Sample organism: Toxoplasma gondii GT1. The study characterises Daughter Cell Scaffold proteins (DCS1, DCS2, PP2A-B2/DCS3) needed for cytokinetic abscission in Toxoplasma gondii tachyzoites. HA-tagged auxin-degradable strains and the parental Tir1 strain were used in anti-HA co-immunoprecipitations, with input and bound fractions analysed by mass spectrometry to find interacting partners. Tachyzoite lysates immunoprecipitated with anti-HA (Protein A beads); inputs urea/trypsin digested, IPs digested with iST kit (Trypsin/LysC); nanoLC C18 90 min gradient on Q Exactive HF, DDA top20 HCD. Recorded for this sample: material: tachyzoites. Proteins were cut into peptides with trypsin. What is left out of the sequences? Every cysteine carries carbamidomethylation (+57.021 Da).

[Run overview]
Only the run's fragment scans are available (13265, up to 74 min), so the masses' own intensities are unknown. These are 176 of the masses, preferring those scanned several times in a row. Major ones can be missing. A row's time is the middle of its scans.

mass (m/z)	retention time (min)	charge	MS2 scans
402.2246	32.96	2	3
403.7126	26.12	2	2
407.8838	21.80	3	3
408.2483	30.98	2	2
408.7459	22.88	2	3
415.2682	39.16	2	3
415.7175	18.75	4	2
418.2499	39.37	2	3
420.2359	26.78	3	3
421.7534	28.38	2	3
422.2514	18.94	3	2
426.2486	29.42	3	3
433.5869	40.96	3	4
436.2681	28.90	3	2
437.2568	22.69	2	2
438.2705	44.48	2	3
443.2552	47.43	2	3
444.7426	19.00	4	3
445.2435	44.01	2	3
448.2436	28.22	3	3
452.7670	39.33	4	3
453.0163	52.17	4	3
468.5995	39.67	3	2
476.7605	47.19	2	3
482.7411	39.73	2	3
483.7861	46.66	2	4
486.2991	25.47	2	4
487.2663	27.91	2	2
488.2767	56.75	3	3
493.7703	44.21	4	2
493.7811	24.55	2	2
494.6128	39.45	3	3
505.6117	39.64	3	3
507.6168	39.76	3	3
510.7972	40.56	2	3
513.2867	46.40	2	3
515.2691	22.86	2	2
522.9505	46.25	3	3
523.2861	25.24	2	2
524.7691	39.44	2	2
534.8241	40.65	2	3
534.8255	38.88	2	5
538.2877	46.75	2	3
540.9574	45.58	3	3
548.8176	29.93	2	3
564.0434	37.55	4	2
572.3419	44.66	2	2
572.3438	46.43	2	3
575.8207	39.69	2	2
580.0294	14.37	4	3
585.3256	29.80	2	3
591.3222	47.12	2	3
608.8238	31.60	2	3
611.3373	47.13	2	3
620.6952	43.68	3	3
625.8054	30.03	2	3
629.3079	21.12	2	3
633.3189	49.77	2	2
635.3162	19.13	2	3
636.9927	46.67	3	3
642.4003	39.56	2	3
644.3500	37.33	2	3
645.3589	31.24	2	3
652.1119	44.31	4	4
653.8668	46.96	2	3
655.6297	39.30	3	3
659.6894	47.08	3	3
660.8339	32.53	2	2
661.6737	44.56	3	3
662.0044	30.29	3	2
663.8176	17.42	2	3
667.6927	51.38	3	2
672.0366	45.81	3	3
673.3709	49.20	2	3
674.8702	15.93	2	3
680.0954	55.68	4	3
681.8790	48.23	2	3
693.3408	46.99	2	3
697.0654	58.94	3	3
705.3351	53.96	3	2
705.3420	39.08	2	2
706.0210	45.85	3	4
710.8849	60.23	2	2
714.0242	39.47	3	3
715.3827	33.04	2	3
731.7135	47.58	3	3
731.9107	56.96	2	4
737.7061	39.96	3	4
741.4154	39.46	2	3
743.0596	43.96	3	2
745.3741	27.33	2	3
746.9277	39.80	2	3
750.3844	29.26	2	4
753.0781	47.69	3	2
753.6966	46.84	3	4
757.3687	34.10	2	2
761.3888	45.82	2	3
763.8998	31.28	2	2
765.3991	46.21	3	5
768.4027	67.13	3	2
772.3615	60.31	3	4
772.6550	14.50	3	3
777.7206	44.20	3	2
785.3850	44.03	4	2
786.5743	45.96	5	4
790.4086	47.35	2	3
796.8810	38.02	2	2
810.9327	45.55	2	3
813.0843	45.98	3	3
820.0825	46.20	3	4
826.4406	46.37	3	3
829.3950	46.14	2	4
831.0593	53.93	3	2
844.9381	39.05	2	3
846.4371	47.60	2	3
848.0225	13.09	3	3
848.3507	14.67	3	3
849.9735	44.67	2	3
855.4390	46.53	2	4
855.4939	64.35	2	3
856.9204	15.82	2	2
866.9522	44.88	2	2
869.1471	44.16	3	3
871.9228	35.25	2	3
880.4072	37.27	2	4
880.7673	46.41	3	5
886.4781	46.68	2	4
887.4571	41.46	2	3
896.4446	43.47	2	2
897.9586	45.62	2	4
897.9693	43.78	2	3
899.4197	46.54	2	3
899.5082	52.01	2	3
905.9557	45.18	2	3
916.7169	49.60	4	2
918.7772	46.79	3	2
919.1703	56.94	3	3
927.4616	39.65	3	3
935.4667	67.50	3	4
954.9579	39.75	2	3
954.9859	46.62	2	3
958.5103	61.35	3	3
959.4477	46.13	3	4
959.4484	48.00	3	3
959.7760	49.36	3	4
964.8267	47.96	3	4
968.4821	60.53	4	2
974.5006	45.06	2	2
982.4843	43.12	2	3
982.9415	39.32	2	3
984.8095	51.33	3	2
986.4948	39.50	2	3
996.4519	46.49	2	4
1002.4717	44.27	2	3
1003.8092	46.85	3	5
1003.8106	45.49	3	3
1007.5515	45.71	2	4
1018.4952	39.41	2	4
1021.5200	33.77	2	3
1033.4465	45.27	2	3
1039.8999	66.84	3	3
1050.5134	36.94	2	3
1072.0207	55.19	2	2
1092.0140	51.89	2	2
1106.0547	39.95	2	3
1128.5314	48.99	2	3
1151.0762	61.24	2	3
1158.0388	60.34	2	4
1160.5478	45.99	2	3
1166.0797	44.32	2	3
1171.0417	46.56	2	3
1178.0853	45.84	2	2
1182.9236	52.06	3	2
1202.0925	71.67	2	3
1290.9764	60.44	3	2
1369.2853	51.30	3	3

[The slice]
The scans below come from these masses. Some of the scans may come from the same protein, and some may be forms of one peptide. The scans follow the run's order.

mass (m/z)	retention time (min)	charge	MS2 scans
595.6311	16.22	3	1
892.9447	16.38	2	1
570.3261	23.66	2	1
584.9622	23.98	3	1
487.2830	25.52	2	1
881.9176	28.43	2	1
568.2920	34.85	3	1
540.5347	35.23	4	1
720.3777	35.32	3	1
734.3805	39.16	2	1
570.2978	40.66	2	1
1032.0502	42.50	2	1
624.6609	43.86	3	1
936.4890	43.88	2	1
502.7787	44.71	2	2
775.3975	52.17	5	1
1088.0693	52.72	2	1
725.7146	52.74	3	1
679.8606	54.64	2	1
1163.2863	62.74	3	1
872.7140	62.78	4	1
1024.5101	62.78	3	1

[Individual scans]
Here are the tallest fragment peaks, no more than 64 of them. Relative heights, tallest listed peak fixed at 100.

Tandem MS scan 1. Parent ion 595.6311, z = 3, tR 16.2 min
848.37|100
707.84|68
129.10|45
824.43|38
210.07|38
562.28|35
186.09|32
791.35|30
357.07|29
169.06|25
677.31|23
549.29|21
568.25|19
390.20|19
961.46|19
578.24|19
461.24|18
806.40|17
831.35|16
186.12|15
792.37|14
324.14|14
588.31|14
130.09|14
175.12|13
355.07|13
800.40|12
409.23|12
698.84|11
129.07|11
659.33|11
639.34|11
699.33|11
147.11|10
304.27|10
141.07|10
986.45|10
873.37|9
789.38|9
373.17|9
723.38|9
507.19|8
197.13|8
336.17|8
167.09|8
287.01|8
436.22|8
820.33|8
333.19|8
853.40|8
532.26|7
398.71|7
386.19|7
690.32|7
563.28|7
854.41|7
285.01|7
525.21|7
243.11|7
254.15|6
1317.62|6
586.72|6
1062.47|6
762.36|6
Assignments: 129.10 y(1)-18; 130.09 y(1)-17; 147.11 y(1); 169.06 b(2)-17; 186.09 b(2); 186.12 internal GK; 243.11 b(3); 373.17 y(3)-17; 390.20 y(3); 461.24 y(4); 562.28 y(5); 677.31 y(6); 698.84 y(14)-18^2; 699.33 y(14)-17^2; 707.84 y(14)^2; 723.38 b(8); 791.35 y(7); 800.40 y(16)^2; 824.43 b(9); 831.35 y(8)-17; 848.37 y(8); 961.46 y(9); 1317.62 y(13)
ID: GQGKPPTGTLGNDTANEK
Confidence in the match: almost certain, 99%
Not ruled out: -

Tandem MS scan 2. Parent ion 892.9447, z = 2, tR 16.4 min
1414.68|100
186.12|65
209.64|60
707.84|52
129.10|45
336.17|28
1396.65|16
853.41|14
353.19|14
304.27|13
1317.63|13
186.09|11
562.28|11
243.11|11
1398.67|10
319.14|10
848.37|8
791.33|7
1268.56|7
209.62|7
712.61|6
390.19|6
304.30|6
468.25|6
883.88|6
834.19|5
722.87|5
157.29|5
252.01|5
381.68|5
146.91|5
Same neutral mass as scan 1, at another charge and at about the same time. Shared peaks include scan 1's b(2), b(3), y(3), y(5), y(8), y(13) and y(14)^2.
Assignments: 129.10 y(1)-18; 186.09 b(2); 186.12 internal GK; 243.11 b(3); 353.19 b(4)-18; 390.19 y(3); 468.25 b(5); 562.28 y(5); 707.84 y(14)^2; 848.37 y(8); 1317.63 y(13); 1396.65 y(14)-18; 1414.68 y(14)
ID: GQGKPPTGTLGNDTANEK
Confidence in the match: highly likely, 90%
Not ruled out: -

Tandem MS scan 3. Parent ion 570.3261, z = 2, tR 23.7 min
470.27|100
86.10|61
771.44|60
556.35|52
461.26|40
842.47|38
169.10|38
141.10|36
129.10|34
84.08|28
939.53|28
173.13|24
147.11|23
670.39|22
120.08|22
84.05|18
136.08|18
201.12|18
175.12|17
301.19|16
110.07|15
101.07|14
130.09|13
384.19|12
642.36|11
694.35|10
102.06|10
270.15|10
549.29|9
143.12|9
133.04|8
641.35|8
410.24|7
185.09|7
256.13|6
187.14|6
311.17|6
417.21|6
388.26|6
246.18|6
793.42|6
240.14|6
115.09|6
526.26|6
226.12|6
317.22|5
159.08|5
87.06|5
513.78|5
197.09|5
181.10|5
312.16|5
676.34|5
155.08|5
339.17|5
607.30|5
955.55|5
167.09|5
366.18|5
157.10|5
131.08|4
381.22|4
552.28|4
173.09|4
Assignments: 84.08 imm K-17; 86.10 imm L/I; 87.06 imm N; 129.10 y(1)-18; 130.09 y(1)-17; 141.10 internal PA-28; 147.11 y(1); 155.08 internal AT-18; 157.10 internal SP-28; 169.10 internal PA; 173.09 internal AT; 173.13 a(2); 185.09 internal SP; 201.12 b(2); 240.14 internal PAA; 246.18 y(2); 256.13 internal SPA; 270.15 internal PAT; 311.17 internal PAAA; 317.22 y(3); 384.19 internal PATN; 388.26 y(4); 410.24 internal PAAAV; 461.26 y(10)-18^2; 513.78 y(11)^2; 552.28 internal PATNPA; 556.35 y(6); 670.39 y(7); 771.44 y(8); 842.47 y(9); 939.53 y(10)
ID: LSPATNPAAAVK
Confidence in the match: almost certain, 99%
Not ruled out: -

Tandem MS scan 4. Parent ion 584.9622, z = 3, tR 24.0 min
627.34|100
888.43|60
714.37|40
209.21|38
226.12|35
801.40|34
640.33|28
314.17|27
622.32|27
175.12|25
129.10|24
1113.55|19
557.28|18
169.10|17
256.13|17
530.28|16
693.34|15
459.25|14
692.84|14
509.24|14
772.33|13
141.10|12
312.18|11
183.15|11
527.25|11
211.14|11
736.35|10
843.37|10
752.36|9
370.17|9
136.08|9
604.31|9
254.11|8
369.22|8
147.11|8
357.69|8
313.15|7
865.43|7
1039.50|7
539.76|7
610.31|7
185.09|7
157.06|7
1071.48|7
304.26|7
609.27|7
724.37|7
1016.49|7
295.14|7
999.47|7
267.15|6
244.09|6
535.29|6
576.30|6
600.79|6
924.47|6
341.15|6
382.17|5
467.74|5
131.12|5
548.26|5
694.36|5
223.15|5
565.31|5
Assignments: 141.10 internal PA-28; 169.10 internal PA; 175.12 y(1); 183.15 a(2); 185.09 internal SP; 211.14 b(2); 226.12 internal PQ; 256.13 internal PAS; 295.14 internal SPQ-18; 312.18 y(2); 313.15 internal SPQ; 314.17 y(5)^2; 357.69 y(6)^2; 369.22 b(4); 459.25 y(3); 527.25 internal PASPSS; 530.28 y(4); 535.29 b(6)-18; 548.26 y(10)-18^2; 557.28 y(10)^2; 600.79 y(11)^2; 610.31 y(5)-17; 622.32 b(7)-18; 627.34 y(5); 640.33 b(7); 692.84 y(13)^2; 693.34 y(13)^2 M+1; 714.37 y(6); 736.35 y(14)^2; 801.40 y(7); 865.43 b(9); 888.43 y(8); 999.47 y(9)-17; 1016.49 y(9); 1039.50 b(11); 1113.55 y(10)
ID: LPASPSSPQSSSPAFHR
Confidence in the match: almost certain, 99%
Not ruled out: -

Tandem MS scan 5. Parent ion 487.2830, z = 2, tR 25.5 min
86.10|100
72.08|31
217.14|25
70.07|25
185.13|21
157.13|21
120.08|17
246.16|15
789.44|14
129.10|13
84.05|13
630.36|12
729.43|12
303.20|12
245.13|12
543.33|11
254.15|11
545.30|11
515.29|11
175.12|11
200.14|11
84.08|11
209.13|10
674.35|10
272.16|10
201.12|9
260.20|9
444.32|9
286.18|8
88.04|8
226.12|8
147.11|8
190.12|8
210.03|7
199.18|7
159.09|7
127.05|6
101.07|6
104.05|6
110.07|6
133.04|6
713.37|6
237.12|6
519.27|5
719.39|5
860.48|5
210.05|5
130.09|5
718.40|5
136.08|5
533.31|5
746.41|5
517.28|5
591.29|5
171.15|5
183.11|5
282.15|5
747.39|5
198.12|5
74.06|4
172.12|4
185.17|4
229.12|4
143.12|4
Assignments: 72.08 imm V; 74.06 imm T; 84.05 imm E-18; 84.08 imm K-17; 86.10 imm L/I; 129.10 y(1)-18; 130.09 y(1)-17; 147.11 y(1); 157.13 a(2); 185.13 b(2); 260.20 y(2); 718.40 y(6); 789.44 y(7)
ID: LAATVEEIK
Confidence in the match: almost certain, 98%
Not ruled out: -

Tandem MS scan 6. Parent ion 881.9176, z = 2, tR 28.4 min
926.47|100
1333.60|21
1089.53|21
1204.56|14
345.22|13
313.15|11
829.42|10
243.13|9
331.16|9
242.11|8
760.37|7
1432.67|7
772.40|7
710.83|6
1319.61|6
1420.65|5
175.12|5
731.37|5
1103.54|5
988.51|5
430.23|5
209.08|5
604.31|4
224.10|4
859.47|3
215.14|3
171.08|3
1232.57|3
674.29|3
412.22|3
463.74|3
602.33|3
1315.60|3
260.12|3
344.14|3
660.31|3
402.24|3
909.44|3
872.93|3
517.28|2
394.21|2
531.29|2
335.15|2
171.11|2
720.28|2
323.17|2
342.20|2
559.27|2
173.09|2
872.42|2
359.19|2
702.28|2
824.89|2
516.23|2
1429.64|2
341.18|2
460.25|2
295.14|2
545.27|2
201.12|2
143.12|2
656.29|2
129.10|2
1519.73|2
Assignments: 143.12 internal AV-28; 171.11 internal AV; 173.09 internal TA; 175.12 y(1); 242.11 b(3)-18; 260.12 b(3); 313.15 b(4)-18; 323.17 internal PGPA; 331.16 b(4); 344.14 internal VED; 345.22 y(3); 359.19 internal STAV; 402.24 a(5); 412.22 b(5)-18; 430.23 b(5); 460.25 y(4); 463.74 y(10)^2; 517.28 y(5); 545.27 y(11)^2; 559.27 b(6); 604.31 y(6); 656.29 b(7)-18; 674.29 b(7); 772.40 y(8); 829.42 y(9); 909.44 y(10)-17; 926.47 y(10); 1089.53 y(11); 1204.56 y(12); 1315.60 y(13)-18; 1333.60 y(13); 1432.67 y(14)
ID: ASTAVEDYPGPASGDAVR
Confidence in the match: almost certain, 99%
Not ruled out: -

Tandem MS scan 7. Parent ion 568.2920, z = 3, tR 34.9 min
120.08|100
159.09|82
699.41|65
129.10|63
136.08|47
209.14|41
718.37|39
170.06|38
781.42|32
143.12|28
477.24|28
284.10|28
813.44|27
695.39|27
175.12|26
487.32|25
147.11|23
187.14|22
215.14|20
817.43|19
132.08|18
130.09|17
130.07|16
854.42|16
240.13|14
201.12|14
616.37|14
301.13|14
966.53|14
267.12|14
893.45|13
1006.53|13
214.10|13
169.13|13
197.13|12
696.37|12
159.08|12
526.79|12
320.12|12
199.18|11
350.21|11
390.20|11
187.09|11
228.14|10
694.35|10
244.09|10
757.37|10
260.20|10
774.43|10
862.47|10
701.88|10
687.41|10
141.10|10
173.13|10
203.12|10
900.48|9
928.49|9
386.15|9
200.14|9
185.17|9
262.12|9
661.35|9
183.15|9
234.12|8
Assignments: 120.08 imm F; 129.10 y(1)-18; 130.09 y(1)-17; 147.11 y(1); 159.09 imm W; 260.20 y(2); 284.10 b(2)-17; 301.13 b(2); 350.21 y(6)^2; 487.32 y(4); 526.79 y(9)-17^2; 699.41 y(6); 701.88 y(12)^2; 813.44 y(7)
ID: WNFADQKNPDLNLK
Confidence in the match: highly likely, 90%
Not ruled out: -

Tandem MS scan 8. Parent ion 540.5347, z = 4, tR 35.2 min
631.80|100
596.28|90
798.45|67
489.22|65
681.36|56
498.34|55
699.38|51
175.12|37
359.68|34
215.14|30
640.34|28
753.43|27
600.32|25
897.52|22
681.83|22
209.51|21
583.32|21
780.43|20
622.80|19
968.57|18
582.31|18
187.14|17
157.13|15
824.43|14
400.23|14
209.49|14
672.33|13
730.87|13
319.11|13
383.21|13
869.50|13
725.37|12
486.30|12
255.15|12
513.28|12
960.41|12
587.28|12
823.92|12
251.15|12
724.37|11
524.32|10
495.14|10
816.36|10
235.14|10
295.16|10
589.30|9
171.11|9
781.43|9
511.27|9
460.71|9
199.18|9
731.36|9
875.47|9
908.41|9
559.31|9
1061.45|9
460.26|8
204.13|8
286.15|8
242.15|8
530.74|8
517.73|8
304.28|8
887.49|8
Assignments: 171.11 internal VA; 175.12 y(1); 187.14 internal LT-28; 215.14 internal LT; 235.14 a(2); 251.15 internal LH; 286.15 y(2)-18; 295.16 y(4)^2; 359.68 y(5)^2; 460.26 y(3); 460.71 y(7)^2; 489.22 y(8)^2; 513.28 b(4); 530.74 y(9)-18^2; 582.31 b(5)-18; 587.28 y(10)-18^2; 589.30 y(4); 596.28 y(10)^2; 600.32 b(5); 622.80 y(11)-18^2; 631.80 y(11)^2; 672.33 y(12)-18^2; 699.38 b(6); 730.87 y(13)^2; 780.43 b(7)-18; 798.45 b(7); 823.92 y(15)^2; 897.52 b(8); 960.41 y(8)-17; 968.57 b(9); 1061.45 y(9)-17
ID: VYLHSVVVALTGSDEERER
Confidence in the match: almost certain, 99%
Not ruled out: -

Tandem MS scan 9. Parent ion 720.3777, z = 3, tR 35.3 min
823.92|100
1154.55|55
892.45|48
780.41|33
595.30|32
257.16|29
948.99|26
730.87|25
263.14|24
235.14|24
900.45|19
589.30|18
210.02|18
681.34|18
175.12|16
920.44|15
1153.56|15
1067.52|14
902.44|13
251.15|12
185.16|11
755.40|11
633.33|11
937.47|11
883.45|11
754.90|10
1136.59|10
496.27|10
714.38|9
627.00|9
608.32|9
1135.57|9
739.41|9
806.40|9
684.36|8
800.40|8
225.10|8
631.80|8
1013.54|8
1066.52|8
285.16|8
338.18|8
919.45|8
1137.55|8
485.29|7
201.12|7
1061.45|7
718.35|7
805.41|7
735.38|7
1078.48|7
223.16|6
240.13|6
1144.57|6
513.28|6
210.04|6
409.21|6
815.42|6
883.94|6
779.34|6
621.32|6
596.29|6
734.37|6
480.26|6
Same neutral mass as scan 8, at another charge and at about the same time. Recurring here: that scan's b(4), y(1), y(4), y(10)^2, y(11)^2, y(13)^2 and y(15)^2.
Assignments: 175.12 y(1); 223.16 internal LH-28; 225.10 internal HS; 235.14 a(2); 251.15 internal LH; 263.14 b(2); 338.18 internal LHS; 485.29 a(4); 513.28 b(4); 589.30 y(4); 595.30 y(16)^3; 596.29 y(10)^2; 631.80 y(11)^2; 681.34 y(12)^2; 714.38 precursor-18^3; 718.35 y(5); 730.87 y(13)^2; 780.41 y(14)^2; 815.42 y(15)-17^2; 823.92 y(15)^2; 883.45 y(16)-18^2; 883.94 y(16)-17^2; 892.45 y(16)^2; 948.99 y(17)^2; 1061.45 y(9)-17; 1078.48 y(9)
ID: VYLHSVVVALTGSDEERER
Confidence in the match: almost certain, 99%
Not ruled out: -

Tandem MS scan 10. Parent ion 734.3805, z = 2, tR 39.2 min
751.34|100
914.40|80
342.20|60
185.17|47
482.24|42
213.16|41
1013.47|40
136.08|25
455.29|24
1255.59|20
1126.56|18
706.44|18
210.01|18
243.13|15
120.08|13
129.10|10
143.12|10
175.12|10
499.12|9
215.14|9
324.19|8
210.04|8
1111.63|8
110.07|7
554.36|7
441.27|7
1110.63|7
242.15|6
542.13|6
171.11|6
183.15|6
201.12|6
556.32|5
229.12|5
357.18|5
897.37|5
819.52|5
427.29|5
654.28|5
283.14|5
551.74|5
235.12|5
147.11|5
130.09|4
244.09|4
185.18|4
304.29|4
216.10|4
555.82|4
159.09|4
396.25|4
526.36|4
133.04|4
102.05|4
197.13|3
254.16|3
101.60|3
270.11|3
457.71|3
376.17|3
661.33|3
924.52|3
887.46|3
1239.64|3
Assignments: 102.05 imm E; 136.08 imm Y; 175.12 y(1); 185.17 a(2); 201.12 internal VE-28; 213.16 b(2); 215.14 internal EL-28; 229.12 internal VE; 243.13 internal EL; 270.11 internal PGD; 324.19 b(3)-18; 342.20 b(3); 376.17 y(7)^2; 427.29 a(4); 441.27 internal VELV; 455.29 b(4); 457.71 y(8)^2; 482.24 y(4); 526.36 a(5); 554.36 b(5); 654.28 y(6); 751.34 y(7); 897.37 y(8)-17; 914.40 y(8); 1013.47 y(9); 1126.56 y(10); 1255.59 y(11)
ID: LVELVYPGDSGYR
Confidence in the match: almost certain, 99%
Not ruled out: -

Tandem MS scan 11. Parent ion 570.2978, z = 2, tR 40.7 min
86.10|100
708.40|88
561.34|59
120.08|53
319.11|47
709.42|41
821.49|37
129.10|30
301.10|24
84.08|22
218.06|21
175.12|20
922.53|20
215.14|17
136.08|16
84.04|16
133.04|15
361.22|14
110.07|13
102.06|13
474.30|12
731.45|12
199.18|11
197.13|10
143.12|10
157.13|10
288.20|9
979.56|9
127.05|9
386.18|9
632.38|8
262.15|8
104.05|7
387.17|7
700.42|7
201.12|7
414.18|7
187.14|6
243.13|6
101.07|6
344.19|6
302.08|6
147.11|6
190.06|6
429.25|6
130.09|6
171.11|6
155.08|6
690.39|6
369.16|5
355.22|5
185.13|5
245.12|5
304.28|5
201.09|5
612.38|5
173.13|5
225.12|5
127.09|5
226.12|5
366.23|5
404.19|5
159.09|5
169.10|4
Assignments: 86.10 imm L/I; 120.08 imm F; 133.04 a(1); 173.13 internal SI-28; 175.12 y(1); 187.14 internal TL-28; 190.06 a(2); 197.13 internal TL-18; 201.12 internal SI; 215.14 internal TL; 218.06 b(2); 245.12 y(2)-17; 262.15 y(2); 301.10 b(3)-18; 319.11 b(3); 344.19 y(3)-17; 361.22 y(3); 414.18 b(4)-18; 474.30 y(4); 561.34 y(5); 690.39 y(6)-18; 708.40 y(6); 821.49 y(7); 922.53 y(8); 979.56 y(9)
ID: CGTLFSIVSR
Confidence in the match: almost certain, 99%
Not ruled out: -

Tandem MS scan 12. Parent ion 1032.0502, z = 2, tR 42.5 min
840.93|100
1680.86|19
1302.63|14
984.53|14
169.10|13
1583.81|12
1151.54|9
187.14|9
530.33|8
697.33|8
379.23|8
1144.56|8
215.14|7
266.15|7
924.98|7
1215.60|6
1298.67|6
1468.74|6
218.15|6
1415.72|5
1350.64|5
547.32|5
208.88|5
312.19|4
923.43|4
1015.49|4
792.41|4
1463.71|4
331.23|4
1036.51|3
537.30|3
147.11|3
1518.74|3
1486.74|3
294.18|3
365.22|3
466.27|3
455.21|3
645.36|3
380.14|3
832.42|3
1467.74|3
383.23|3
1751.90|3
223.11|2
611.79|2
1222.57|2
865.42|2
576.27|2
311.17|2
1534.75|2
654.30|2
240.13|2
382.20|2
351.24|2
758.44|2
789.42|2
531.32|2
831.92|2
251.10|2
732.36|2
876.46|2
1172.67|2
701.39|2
Assignments: 147.11 y(1); 169.10 internal PA; 187.14 a(2); 215.14 b(2); 218.15 y(2); 266.15 internal PAP; 294.18 b(3)-18; 312.19 b(3); 331.23 y(3); 365.22 b(4)-18; 379.23 internal LPAP; 383.23 b(4); 455.21 internal PELD; 466.27 internal PPALS; 530.33 y(5); 537.30 internal PPALSA; 547.32 internal PAPPAL; 645.36 y(6); 758.44 y(7); 792.41 y(15)^2; 831.92 y(16)-18^2; 832.42 y(16)-17^2; 840.93 y(16)^2; 924.98 y(18)^2; 984.53 y(9); 1144.56 y(10); 1215.60 y(11); 1302.63 y(12); 1415.72 y(13); 1468.74 y(14)-18; 1486.74 y(14); 1583.81 y(15); 1680.86 y(16); 1751.90 y(17)
ID: TLPAPPALSACPELDAQIAK
Confidence in the match: almost certain, 99%
Not ruled out: -

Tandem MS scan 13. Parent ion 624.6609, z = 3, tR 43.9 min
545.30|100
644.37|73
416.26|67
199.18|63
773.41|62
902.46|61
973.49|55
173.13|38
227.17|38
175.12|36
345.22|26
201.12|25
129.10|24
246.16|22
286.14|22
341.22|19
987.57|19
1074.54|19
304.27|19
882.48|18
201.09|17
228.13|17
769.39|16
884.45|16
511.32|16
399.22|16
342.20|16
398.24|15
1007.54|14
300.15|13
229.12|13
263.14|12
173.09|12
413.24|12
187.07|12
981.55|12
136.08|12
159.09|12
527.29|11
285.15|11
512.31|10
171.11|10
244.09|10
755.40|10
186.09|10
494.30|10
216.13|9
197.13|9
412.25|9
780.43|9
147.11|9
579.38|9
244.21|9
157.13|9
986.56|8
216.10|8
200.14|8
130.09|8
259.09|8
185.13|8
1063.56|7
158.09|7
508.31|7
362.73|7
Assignments: 158.09 y(1)-17; 171.11 internal AV; 173.09 internal TA; 175.12 y(1); 186.09 internal AN; 187.07 internal DA; 199.18 a(2); 201.09 internal AE; 201.12 internal LD-28; 216.10 internal NT; 227.17 b(2); 229.12 internal LD; 246.16 y(2); 259.09 internal EE; 285.15 internal VAN; 286.14 internal DAV; 300.15 internal LDA; 342.20 b(3); 345.22 y(3); 399.22 internal LDAV; 413.24 b(4); 416.26 y(4); 494.30 b(5)-18; 512.31 b(5); 527.29 y(5)-18; 545.30 y(5); 644.37 y(6); 755.40 y(7)-18; 773.41 y(7); 780.43 b(8)-18; 884.45 y(8)-18; 902.46 y(8); 973.49 y(9); 1074.54 y(10)
ID: LLDAVANTTAEEVEAVAR
Confidence in the match: almost certain, 99%
Not ruled out: -

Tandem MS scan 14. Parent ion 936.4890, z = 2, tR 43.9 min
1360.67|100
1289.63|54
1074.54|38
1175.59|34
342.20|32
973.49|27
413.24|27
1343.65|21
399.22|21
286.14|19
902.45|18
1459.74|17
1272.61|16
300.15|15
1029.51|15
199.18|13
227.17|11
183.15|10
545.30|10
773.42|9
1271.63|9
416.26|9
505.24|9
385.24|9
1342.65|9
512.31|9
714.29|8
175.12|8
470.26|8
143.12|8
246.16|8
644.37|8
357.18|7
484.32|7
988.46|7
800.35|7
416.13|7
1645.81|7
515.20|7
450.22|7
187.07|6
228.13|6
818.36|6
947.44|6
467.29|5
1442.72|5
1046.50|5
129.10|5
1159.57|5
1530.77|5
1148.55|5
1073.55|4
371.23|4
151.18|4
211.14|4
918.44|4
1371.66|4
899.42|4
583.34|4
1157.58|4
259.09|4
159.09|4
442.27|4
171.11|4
The same neutral mass as scan 13, at another charge and at about the same time. The peaks in common include that scan's y(2), y(4), y(5), y(6), y(7), y(8), y(9) and y(10).
Assignments: 143.12 internal AV-28; 171.11 internal AV; 175.12 y(1); 187.07 internal DA; 199.18 a(2); 227.17 b(2); 246.16 y(2); 259.09 internal EE; 286.14 internal DAV; 300.15 internal LDA; 342.20 b(3); 357.18 internal DAVA; 385.24 a(4); 399.22 internal LDAV; 413.24 b(4); 416.26 y(4); 512.31 b(5); 545.30 y(5); 583.34 b(6); 644.37 y(6); 773.42 y(7); 902.45 y(8); 973.49 y(9); 1074.54 y(10); 1157.58 y(11)-18; 1175.59 y(11); 1272.61 y(12)-17; 1289.63 y(12); 1342.65 y(13)-18; 1343.65 y(13)-17; 1360.67 y(13); 1442.72 y(14)-17; 1459.74 y(14); 1530.77 y(15); 1645.81 y(16)
ID: LLDAVANTTAEEVEAVAR
Confidence in the match: almost certain, 99%
Not ruled out: -

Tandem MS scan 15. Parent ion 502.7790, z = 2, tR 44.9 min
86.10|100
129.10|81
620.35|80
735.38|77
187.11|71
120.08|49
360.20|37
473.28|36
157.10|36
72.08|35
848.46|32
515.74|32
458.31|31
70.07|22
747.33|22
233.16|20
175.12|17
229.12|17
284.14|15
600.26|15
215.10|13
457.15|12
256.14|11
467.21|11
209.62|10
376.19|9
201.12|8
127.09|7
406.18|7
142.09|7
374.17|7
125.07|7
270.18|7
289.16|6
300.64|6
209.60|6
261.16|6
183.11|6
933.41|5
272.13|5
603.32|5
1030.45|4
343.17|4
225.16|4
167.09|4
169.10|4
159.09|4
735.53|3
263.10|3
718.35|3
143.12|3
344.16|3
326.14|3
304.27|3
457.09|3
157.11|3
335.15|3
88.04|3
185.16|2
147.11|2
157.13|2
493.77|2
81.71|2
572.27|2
Assignments: 72.08 imm V; 86.10 imm L/I; 88.04 imm D; 120.08 imm F; 129.10 a(2); 157.10 b(2); 175.12 y(1); 201.12 internal LD-28; 229.12 internal LD; 233.16 internal FL-28; 261.16 internal FL; 263.10 internal DF; 270.18 b(3); 272.13 y(2)-17; 289.16 y(2); 343.17 y(3)-17; 360.20 y(3); 376.19 internal LDF; 473.28 y(4); 493.77 precursor-18^2; 603.32 y(5)-17; 620.35 y(5); 718.35 y(6)-17; 735.38 y(6); 848.46 y(7)
ID: GVLDFLANR
Confidence in the match: almost certain, 99%
Not ruled out: -

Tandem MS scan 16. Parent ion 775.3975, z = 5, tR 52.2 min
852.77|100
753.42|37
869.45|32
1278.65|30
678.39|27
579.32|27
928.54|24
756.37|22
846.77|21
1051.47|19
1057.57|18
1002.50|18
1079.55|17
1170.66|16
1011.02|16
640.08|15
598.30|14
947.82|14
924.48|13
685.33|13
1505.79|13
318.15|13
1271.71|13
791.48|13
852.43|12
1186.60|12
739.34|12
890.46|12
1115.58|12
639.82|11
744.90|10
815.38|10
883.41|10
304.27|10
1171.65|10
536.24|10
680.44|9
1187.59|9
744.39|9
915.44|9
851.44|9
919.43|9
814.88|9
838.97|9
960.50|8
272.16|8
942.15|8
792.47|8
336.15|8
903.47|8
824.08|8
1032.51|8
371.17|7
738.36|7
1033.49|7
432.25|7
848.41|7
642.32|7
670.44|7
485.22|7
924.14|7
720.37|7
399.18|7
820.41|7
Assignments: 272.16 b(3); 336.15 internal YAT; 371.17 internal PLC; 399.18 internal PTEA; 432.25 y(4); 485.22 internal PLCN; 536.24 internal PTEAH; 579.32 y(5); 598.30 internal PLCNL; 642.32 b(6); 678.39 y(6); 738.36 b(7)-18; 739.34 b(7)-17; 744.90 y(13)-17^2; 753.42 y(13)^2; 756.37 b(7); 791.48 y(7); 820.41 y(22)^3; 851.44 b(8)-18; 852.43 b(8)-17; 852.77 y(23)^3; 869.45 b(8); 890.46 y(24)^3; 924.14 y(25)^3; 924.48 y(25)^3 M+1; 928.54 y(8); 947.82 y(26)^3; 960.50 y(17)^2; 1002.50 y(18)-17^2; 1011.02 y(18)^2; 1032.51 b(9); 1057.57 y(9); 1079.55 y(19)^2; 1170.66 y(10); 1186.60 b(11)-18; 1187.59 b(11)-17; 1271.71 y(11); 1278.65 y(23)^2
ID: IASPLCNLYATLPTEAHTDEGLPHTLEHLVFLGSR
Confidence in the match: almost certain, 99%
Not ruled out: -

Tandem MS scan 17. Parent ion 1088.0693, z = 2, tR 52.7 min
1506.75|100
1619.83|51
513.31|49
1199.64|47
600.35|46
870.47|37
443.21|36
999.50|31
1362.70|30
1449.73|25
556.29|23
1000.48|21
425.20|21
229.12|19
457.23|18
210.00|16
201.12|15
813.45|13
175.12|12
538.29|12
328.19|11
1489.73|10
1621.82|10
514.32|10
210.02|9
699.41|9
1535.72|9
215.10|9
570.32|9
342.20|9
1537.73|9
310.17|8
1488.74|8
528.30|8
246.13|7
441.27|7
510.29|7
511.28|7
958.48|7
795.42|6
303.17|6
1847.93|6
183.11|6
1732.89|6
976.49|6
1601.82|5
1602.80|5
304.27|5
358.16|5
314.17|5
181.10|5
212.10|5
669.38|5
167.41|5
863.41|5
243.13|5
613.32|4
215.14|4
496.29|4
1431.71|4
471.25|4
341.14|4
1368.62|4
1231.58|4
Assignments: 175.12 y(1); 201.12 a(2); 215.10 internal VD; 229.12 b(2); 303.17 y(2); 310.17 b(3)-18; 314.17 internal VVD; 328.19 b(3); 342.20 internal DIL; 425.20 b(4)-18; 441.27 internal VDIL; 443.21 b(4); 496.29 y(4)-17; 513.31 y(4); 538.29 b(5)-18; 556.29 b(5); 600.35 y(5); 669.38 b(6); 699.41 y(6); 795.42 b(8)-18; 870.47 y(8); 958.48 b(9)-18; 976.49 b(9); 1199.64 y(11); 1431.71 y(13)-18; 1449.73 y(13); 1488.74 y(14)-18; 1489.73 y(14)-17; 1506.75 y(14); 1601.82 y(15)-18; 1602.80 y(15)-17; 1619.83 y(15); 1847.93 y(17)
ID: EVVDILGSYLSEGNVSPLQR
Confidence in the match: almost certain, 99%
Not ruled out: -

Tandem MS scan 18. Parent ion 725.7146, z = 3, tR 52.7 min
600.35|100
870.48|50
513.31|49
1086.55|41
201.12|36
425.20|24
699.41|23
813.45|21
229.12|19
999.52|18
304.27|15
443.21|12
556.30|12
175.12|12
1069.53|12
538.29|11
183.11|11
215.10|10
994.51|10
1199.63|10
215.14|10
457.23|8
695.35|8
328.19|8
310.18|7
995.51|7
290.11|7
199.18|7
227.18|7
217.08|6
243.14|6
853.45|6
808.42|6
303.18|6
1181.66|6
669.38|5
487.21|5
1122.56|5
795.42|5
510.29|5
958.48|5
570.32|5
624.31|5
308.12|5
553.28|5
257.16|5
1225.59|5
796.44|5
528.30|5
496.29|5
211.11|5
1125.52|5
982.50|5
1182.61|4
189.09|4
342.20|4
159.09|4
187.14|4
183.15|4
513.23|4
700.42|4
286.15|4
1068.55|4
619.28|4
The same neutral mass as scan 17, at another charge and at about the same time. Shared peaks include that scan's b(6), y(1), y(2), y(4), y(5), y(6), y(8) and y(11).
Assignments: 175.12 y(1); 189.09 internal SE-28; 199.18 internal IL-28; 201.12 a(2); 211.11 b(2)-18; 215.10 internal VD; 217.08 internal SE; 227.18 internal IL; 229.12 b(2); 257.16 y(4)^2; 286.15 y(2)-17; 290.11 internal GSY-18; 303.18 y(2); 308.12 internal GSY; 310.18 b(3)-18; 328.19 b(3); 342.20 internal DIL; 425.20 b(4)-18; 443.21 b(4); 496.29 y(4)-17; 513.31 y(4); 528.30 a(5); 538.29 b(5)-18; 556.30 b(5); 600.35 y(5); 669.38 b(6); 699.41 y(6); 795.42 b(8)-18; 796.44 y(7)-17; 813.45 y(7); 853.45 y(8)-17; 870.48 y(8); 958.48 b(9)-18; 982.50 y(9)-17; 999.52 y(9); 1068.55 y(10)-18; 1069.53 y(10)-17; 1086.55 y(10); 1182.61 y(11)-17; 1199.63 y(11)
ID: EVVDILGSYLSEGNVSPLQR
Confidence in the match: almost certain, 99%
Not ruled out: -
Probable second peptide in the scan: TLIQWLAASYAGR [z=2] - 215.14 b(2); 624.31 y(6); 695.35 y(7); 994.51 y(9); 1122.56 y(10)

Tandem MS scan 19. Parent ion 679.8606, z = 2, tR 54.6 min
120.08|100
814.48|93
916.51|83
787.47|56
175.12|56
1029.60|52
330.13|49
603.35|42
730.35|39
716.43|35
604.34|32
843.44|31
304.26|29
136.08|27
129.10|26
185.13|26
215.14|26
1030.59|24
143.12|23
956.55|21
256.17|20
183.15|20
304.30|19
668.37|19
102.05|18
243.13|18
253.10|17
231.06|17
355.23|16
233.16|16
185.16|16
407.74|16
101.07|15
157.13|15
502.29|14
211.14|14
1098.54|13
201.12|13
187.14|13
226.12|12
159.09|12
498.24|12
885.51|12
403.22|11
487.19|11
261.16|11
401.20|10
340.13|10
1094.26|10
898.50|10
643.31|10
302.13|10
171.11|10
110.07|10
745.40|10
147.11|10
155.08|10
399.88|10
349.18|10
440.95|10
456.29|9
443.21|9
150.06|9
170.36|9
Assignments: 102.05 imm E; 175.12 y(1); 231.06 b(2); 302.13 a(3); 330.13 b(3); 403.22 y(3); 443.21 b(4); 502.29 y(4); 603.35 y(5); 716.43 y(6); 787.47 y(7); 898.50 y(8)-18; 916.51 y(8); 1029.60 y(9)
ID: DDVLEALTVLDR
Confidence in the match: almost certain, 99%
Not ruled out: -
Probable second peptide in the scan: LAALVVSVADAAAAPLASAVTR [z=3] - 185.13 b(2); 256.17 b(3); 604.34 y(6); 814.48 y(8); 885.51 y(9); 956.55 y(10)

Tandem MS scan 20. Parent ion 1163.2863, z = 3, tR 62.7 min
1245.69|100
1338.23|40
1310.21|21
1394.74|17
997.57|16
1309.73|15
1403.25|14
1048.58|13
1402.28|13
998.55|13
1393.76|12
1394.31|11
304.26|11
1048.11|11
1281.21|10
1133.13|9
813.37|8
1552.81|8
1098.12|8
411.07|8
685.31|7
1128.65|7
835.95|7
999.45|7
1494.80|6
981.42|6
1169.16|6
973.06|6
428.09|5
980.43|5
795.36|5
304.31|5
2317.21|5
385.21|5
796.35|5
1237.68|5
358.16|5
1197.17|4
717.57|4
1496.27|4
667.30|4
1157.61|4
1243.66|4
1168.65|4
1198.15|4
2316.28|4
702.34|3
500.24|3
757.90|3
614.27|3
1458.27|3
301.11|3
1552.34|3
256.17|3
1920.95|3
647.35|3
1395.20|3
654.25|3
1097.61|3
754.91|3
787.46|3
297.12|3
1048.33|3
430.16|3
Assignments: 256.17 b(3); 301.11 internal DGQ; 358.16 internal LED; 385.21 b(4); 500.24 b(5); 667.30 b(7)-18; 685.31 b(7); 757.90 y(13)^2; 787.46 y(7); 795.36 b(8)-18; 796.35 b(8)-17; 813.37 b(8); 835.95 y(15)^2; 980.43 b(11)-18; 981.42 b(11)-17; 997.57 y(18)^2; 1048.11 y(19)^2; 1097.61 y(20)^2; 1128.65 y(10); 1133.13 y(21)^2; 1157.61 precursor-17^3; 1168.65 y(22)^2; 1169.16 y(22)^2 M+1; 1197.17 y(23)^2; 1245.69 y(24)^2; 1281.21 y(25)^2; 1309.73 y(26)^2; 1338.23 y(27)^2; 1393.76 y(28)-17^2; 1402.28 y(28)^2; 1494.80 y(30)^2; 1552.34 y(31)^2
ID: AALEDGQQGGAPGAAVTPLLGVRDDVLEALTVLDR
Confidence in the match: almost certain, 99%
Not ruled out: -

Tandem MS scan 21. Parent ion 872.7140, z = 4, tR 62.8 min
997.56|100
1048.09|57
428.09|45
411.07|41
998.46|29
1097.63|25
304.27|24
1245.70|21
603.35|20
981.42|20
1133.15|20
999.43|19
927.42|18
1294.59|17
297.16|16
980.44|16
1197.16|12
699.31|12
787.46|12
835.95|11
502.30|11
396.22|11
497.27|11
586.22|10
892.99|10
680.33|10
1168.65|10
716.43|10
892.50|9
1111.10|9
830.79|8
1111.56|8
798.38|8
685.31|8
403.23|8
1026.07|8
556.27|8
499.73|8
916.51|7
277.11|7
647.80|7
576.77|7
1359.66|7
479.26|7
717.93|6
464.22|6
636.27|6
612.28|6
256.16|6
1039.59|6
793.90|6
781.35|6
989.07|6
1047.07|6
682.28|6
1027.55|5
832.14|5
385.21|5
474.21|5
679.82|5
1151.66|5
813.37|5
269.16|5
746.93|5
The same neutral mass as scan 20, in a different charge state and at about the same time. The peaks in common include scan 20's y(15)^2, y(18)^2, y(19)^2, y(20)^2, y(21)^2, y(22)^2, y(23)^2 and y(24)^2.
Assignments: 256.16 b(3); 297.16 internal APGA; 385.21 b(4); 396.22 internal PGAAV; 403.23 y(3); 497.27 internal PGAAVT; 502.30 y(4); 603.35 y(5); 685.31 b(7); 716.43 y(6); 787.46 y(7); 813.37 b(8); 830.79 y(24)^3; 835.95 y(15)^2; 892.50 y(16)^2; 916.51 y(8); 927.42 b(10); 980.44 b(11)-18; 981.42 b(11)-17; 989.07 y(18)-17^2; 997.56 y(18)^2; 998.46 b(11); 1039.59 y(19)-17^2; 1048.09 y(19)^2; 1097.63 y(20)^2; 1133.15 y(21)^2; 1168.65 y(22)^2; 1197.16 y(23)^2; 1245.70 y(24)^2; 1294.59 b(15)
ID: AALEDGQQGGAPGAAVTPLLGVRDDVLEALTVLDR
Confidence in the match: almost certain, 99%
Not ruled out: -

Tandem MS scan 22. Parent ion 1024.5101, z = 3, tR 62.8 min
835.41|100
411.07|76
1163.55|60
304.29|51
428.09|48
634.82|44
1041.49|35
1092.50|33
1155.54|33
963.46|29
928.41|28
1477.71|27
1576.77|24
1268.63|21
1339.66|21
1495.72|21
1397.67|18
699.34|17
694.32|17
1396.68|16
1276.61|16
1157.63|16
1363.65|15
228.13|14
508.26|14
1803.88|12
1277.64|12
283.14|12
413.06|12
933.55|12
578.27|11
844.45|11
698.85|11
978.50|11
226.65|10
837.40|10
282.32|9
Assignments: 228.13 internal LN; 508.26 y(3); 578.27 b(10)^2; 634.82 b(11)^2; 694.32 b(6); 698.85 b(13)^2; 699.34 b(13)^2 M+1; 835.41 y(6); 928.41 b(8); 963.46 y(7); 1041.49 b(9); 1092.50 y(8); 1155.54 b(10); 1163.55 y(9); 1268.63 b(11); 1276.61 y(10); 1339.66 b(12); 1363.65 y(11); 1396.68 b(13); 1397.67 b(13) M+1; 1477.71 y(12); 1576.77 y(13); 1803.88 y(16)
ID: HAEDLQSFLNLAGVVNSLAEQPETFWR
Confidence in the match: almost certain, 99%
Not ruled out: -

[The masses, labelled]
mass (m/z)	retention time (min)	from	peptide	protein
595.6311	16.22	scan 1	GQGKPPTGTLGNDTANEK	Transcription elongation factor A TFIIS (A0A125YM37)
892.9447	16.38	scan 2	GQGKPPTGTLGNDTANEK	Transcription elongation factor A TFIIS (A0A125YM37)
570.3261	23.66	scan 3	LSPATNPAAAVK	Peptidase M16 inactive domain-containing protein (S7W5N7)
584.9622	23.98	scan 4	LPASPSSPQSSSPAFHR	Peptidase M16 inactive domain-containing protein (S7W5N7)
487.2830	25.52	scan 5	LAATVEEIK	Peptidase M16 inactive domain-containing protein (S7W5N7)
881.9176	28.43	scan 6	ASTAVEDYPGPASGDAVR	Transcription elongation factor A TFIIS (A0A125YM37)
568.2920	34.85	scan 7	WNFADQKNPDLNLK	Transcription elongation factor A TFIIS (A0A125YM37)
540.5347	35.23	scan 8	VYLHSVVVALTGSDEERER	Peptidase M16 inactive domain-containing protein (S7W5N7)
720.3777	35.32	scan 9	VYLHSVVVALTGSDEERER	Peptidase M16 inactive domain-containing protein (S7W5N7)
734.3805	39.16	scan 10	LVELVYPGDSGYR	Peptidase M16 inactive domain-containing protein (S7W5N7)
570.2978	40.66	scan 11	CGTLFSIVSR	Peptidase M16 inactive domain-containing protein (S7W5N7)
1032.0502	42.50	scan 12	TLPAPPALSACPELDAQIAK	Peptidase M16 inactive domain-containing protein (S7W5N7)
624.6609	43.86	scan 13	LLDAVANTTAEEVEAVAR	Peptidase M16 inactive domain-containing protein (S7W5N7)
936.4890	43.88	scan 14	LLDAVANTTAEEVEAVAR	Peptidase M16 inactive domain-containing protein (S7W5N7)
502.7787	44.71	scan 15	GVLDFLANR	Peptidase M16 inactive domain-containing protein (S7W5N7)
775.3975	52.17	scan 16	IASPLCNLYATLPTEAHTDEGLPHTLEHLVFLGSR	Peptidase M16 inactive domain-containing protein (S7W5N7)
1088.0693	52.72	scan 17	EVVDILGSYLSEGNVSPLQR	Peptidase M16 inactive domain-containing protein (S7W5N7)
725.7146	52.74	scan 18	EVVDILGSYLSEGNVSPLQR	Peptidase M16 inactive domain-containing protein (S7W5N7)
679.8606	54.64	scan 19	DDVLEALTVLDR	Transcription elongation factor A TFIIS (A0A125YM37)
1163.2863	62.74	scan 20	AALEDGQQGGAPGAAVTPLLGVRDDVLEALTVLDR	Transcription elongation factor A TFIIS (A0A125YM37)
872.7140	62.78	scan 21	AALEDGQQGGAPGAAVTPLLGVRDDVLEALTVLDR	Transcription elongation factor A TFIIS (A0A125YM37)
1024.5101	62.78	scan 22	HAEDLQSFLNLAGVVNSLAEQPETFWR	Peptidase M16 inactive domain-containing protein (S7W5N7)

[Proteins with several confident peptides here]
- Scans 1, 2, 6, 7, 19, 20 and 21: 5 peptides of Transcription elongation factor A TFIIS (TGGT1_293670, A0A125YM37). These scans cover residues 86-120, 183-200, 228-245 and 308-321 of its 418 residues.
- Scans 3, 4, 5, 8, 9, 10, 11, 12, 13, 14, 15, 16, 17, 18 and 22: 12 peptides of Peptidase M16 inactive domain-containing protein (TGGT1_214490, S7W5N7). These scans cover residues 98-132, 138-146, 230-242, 302-321, 349-365, 394-413, 547-573, 626-634, 1141-1152, 1183-1192 and 1219-1255 of its 1353 residues.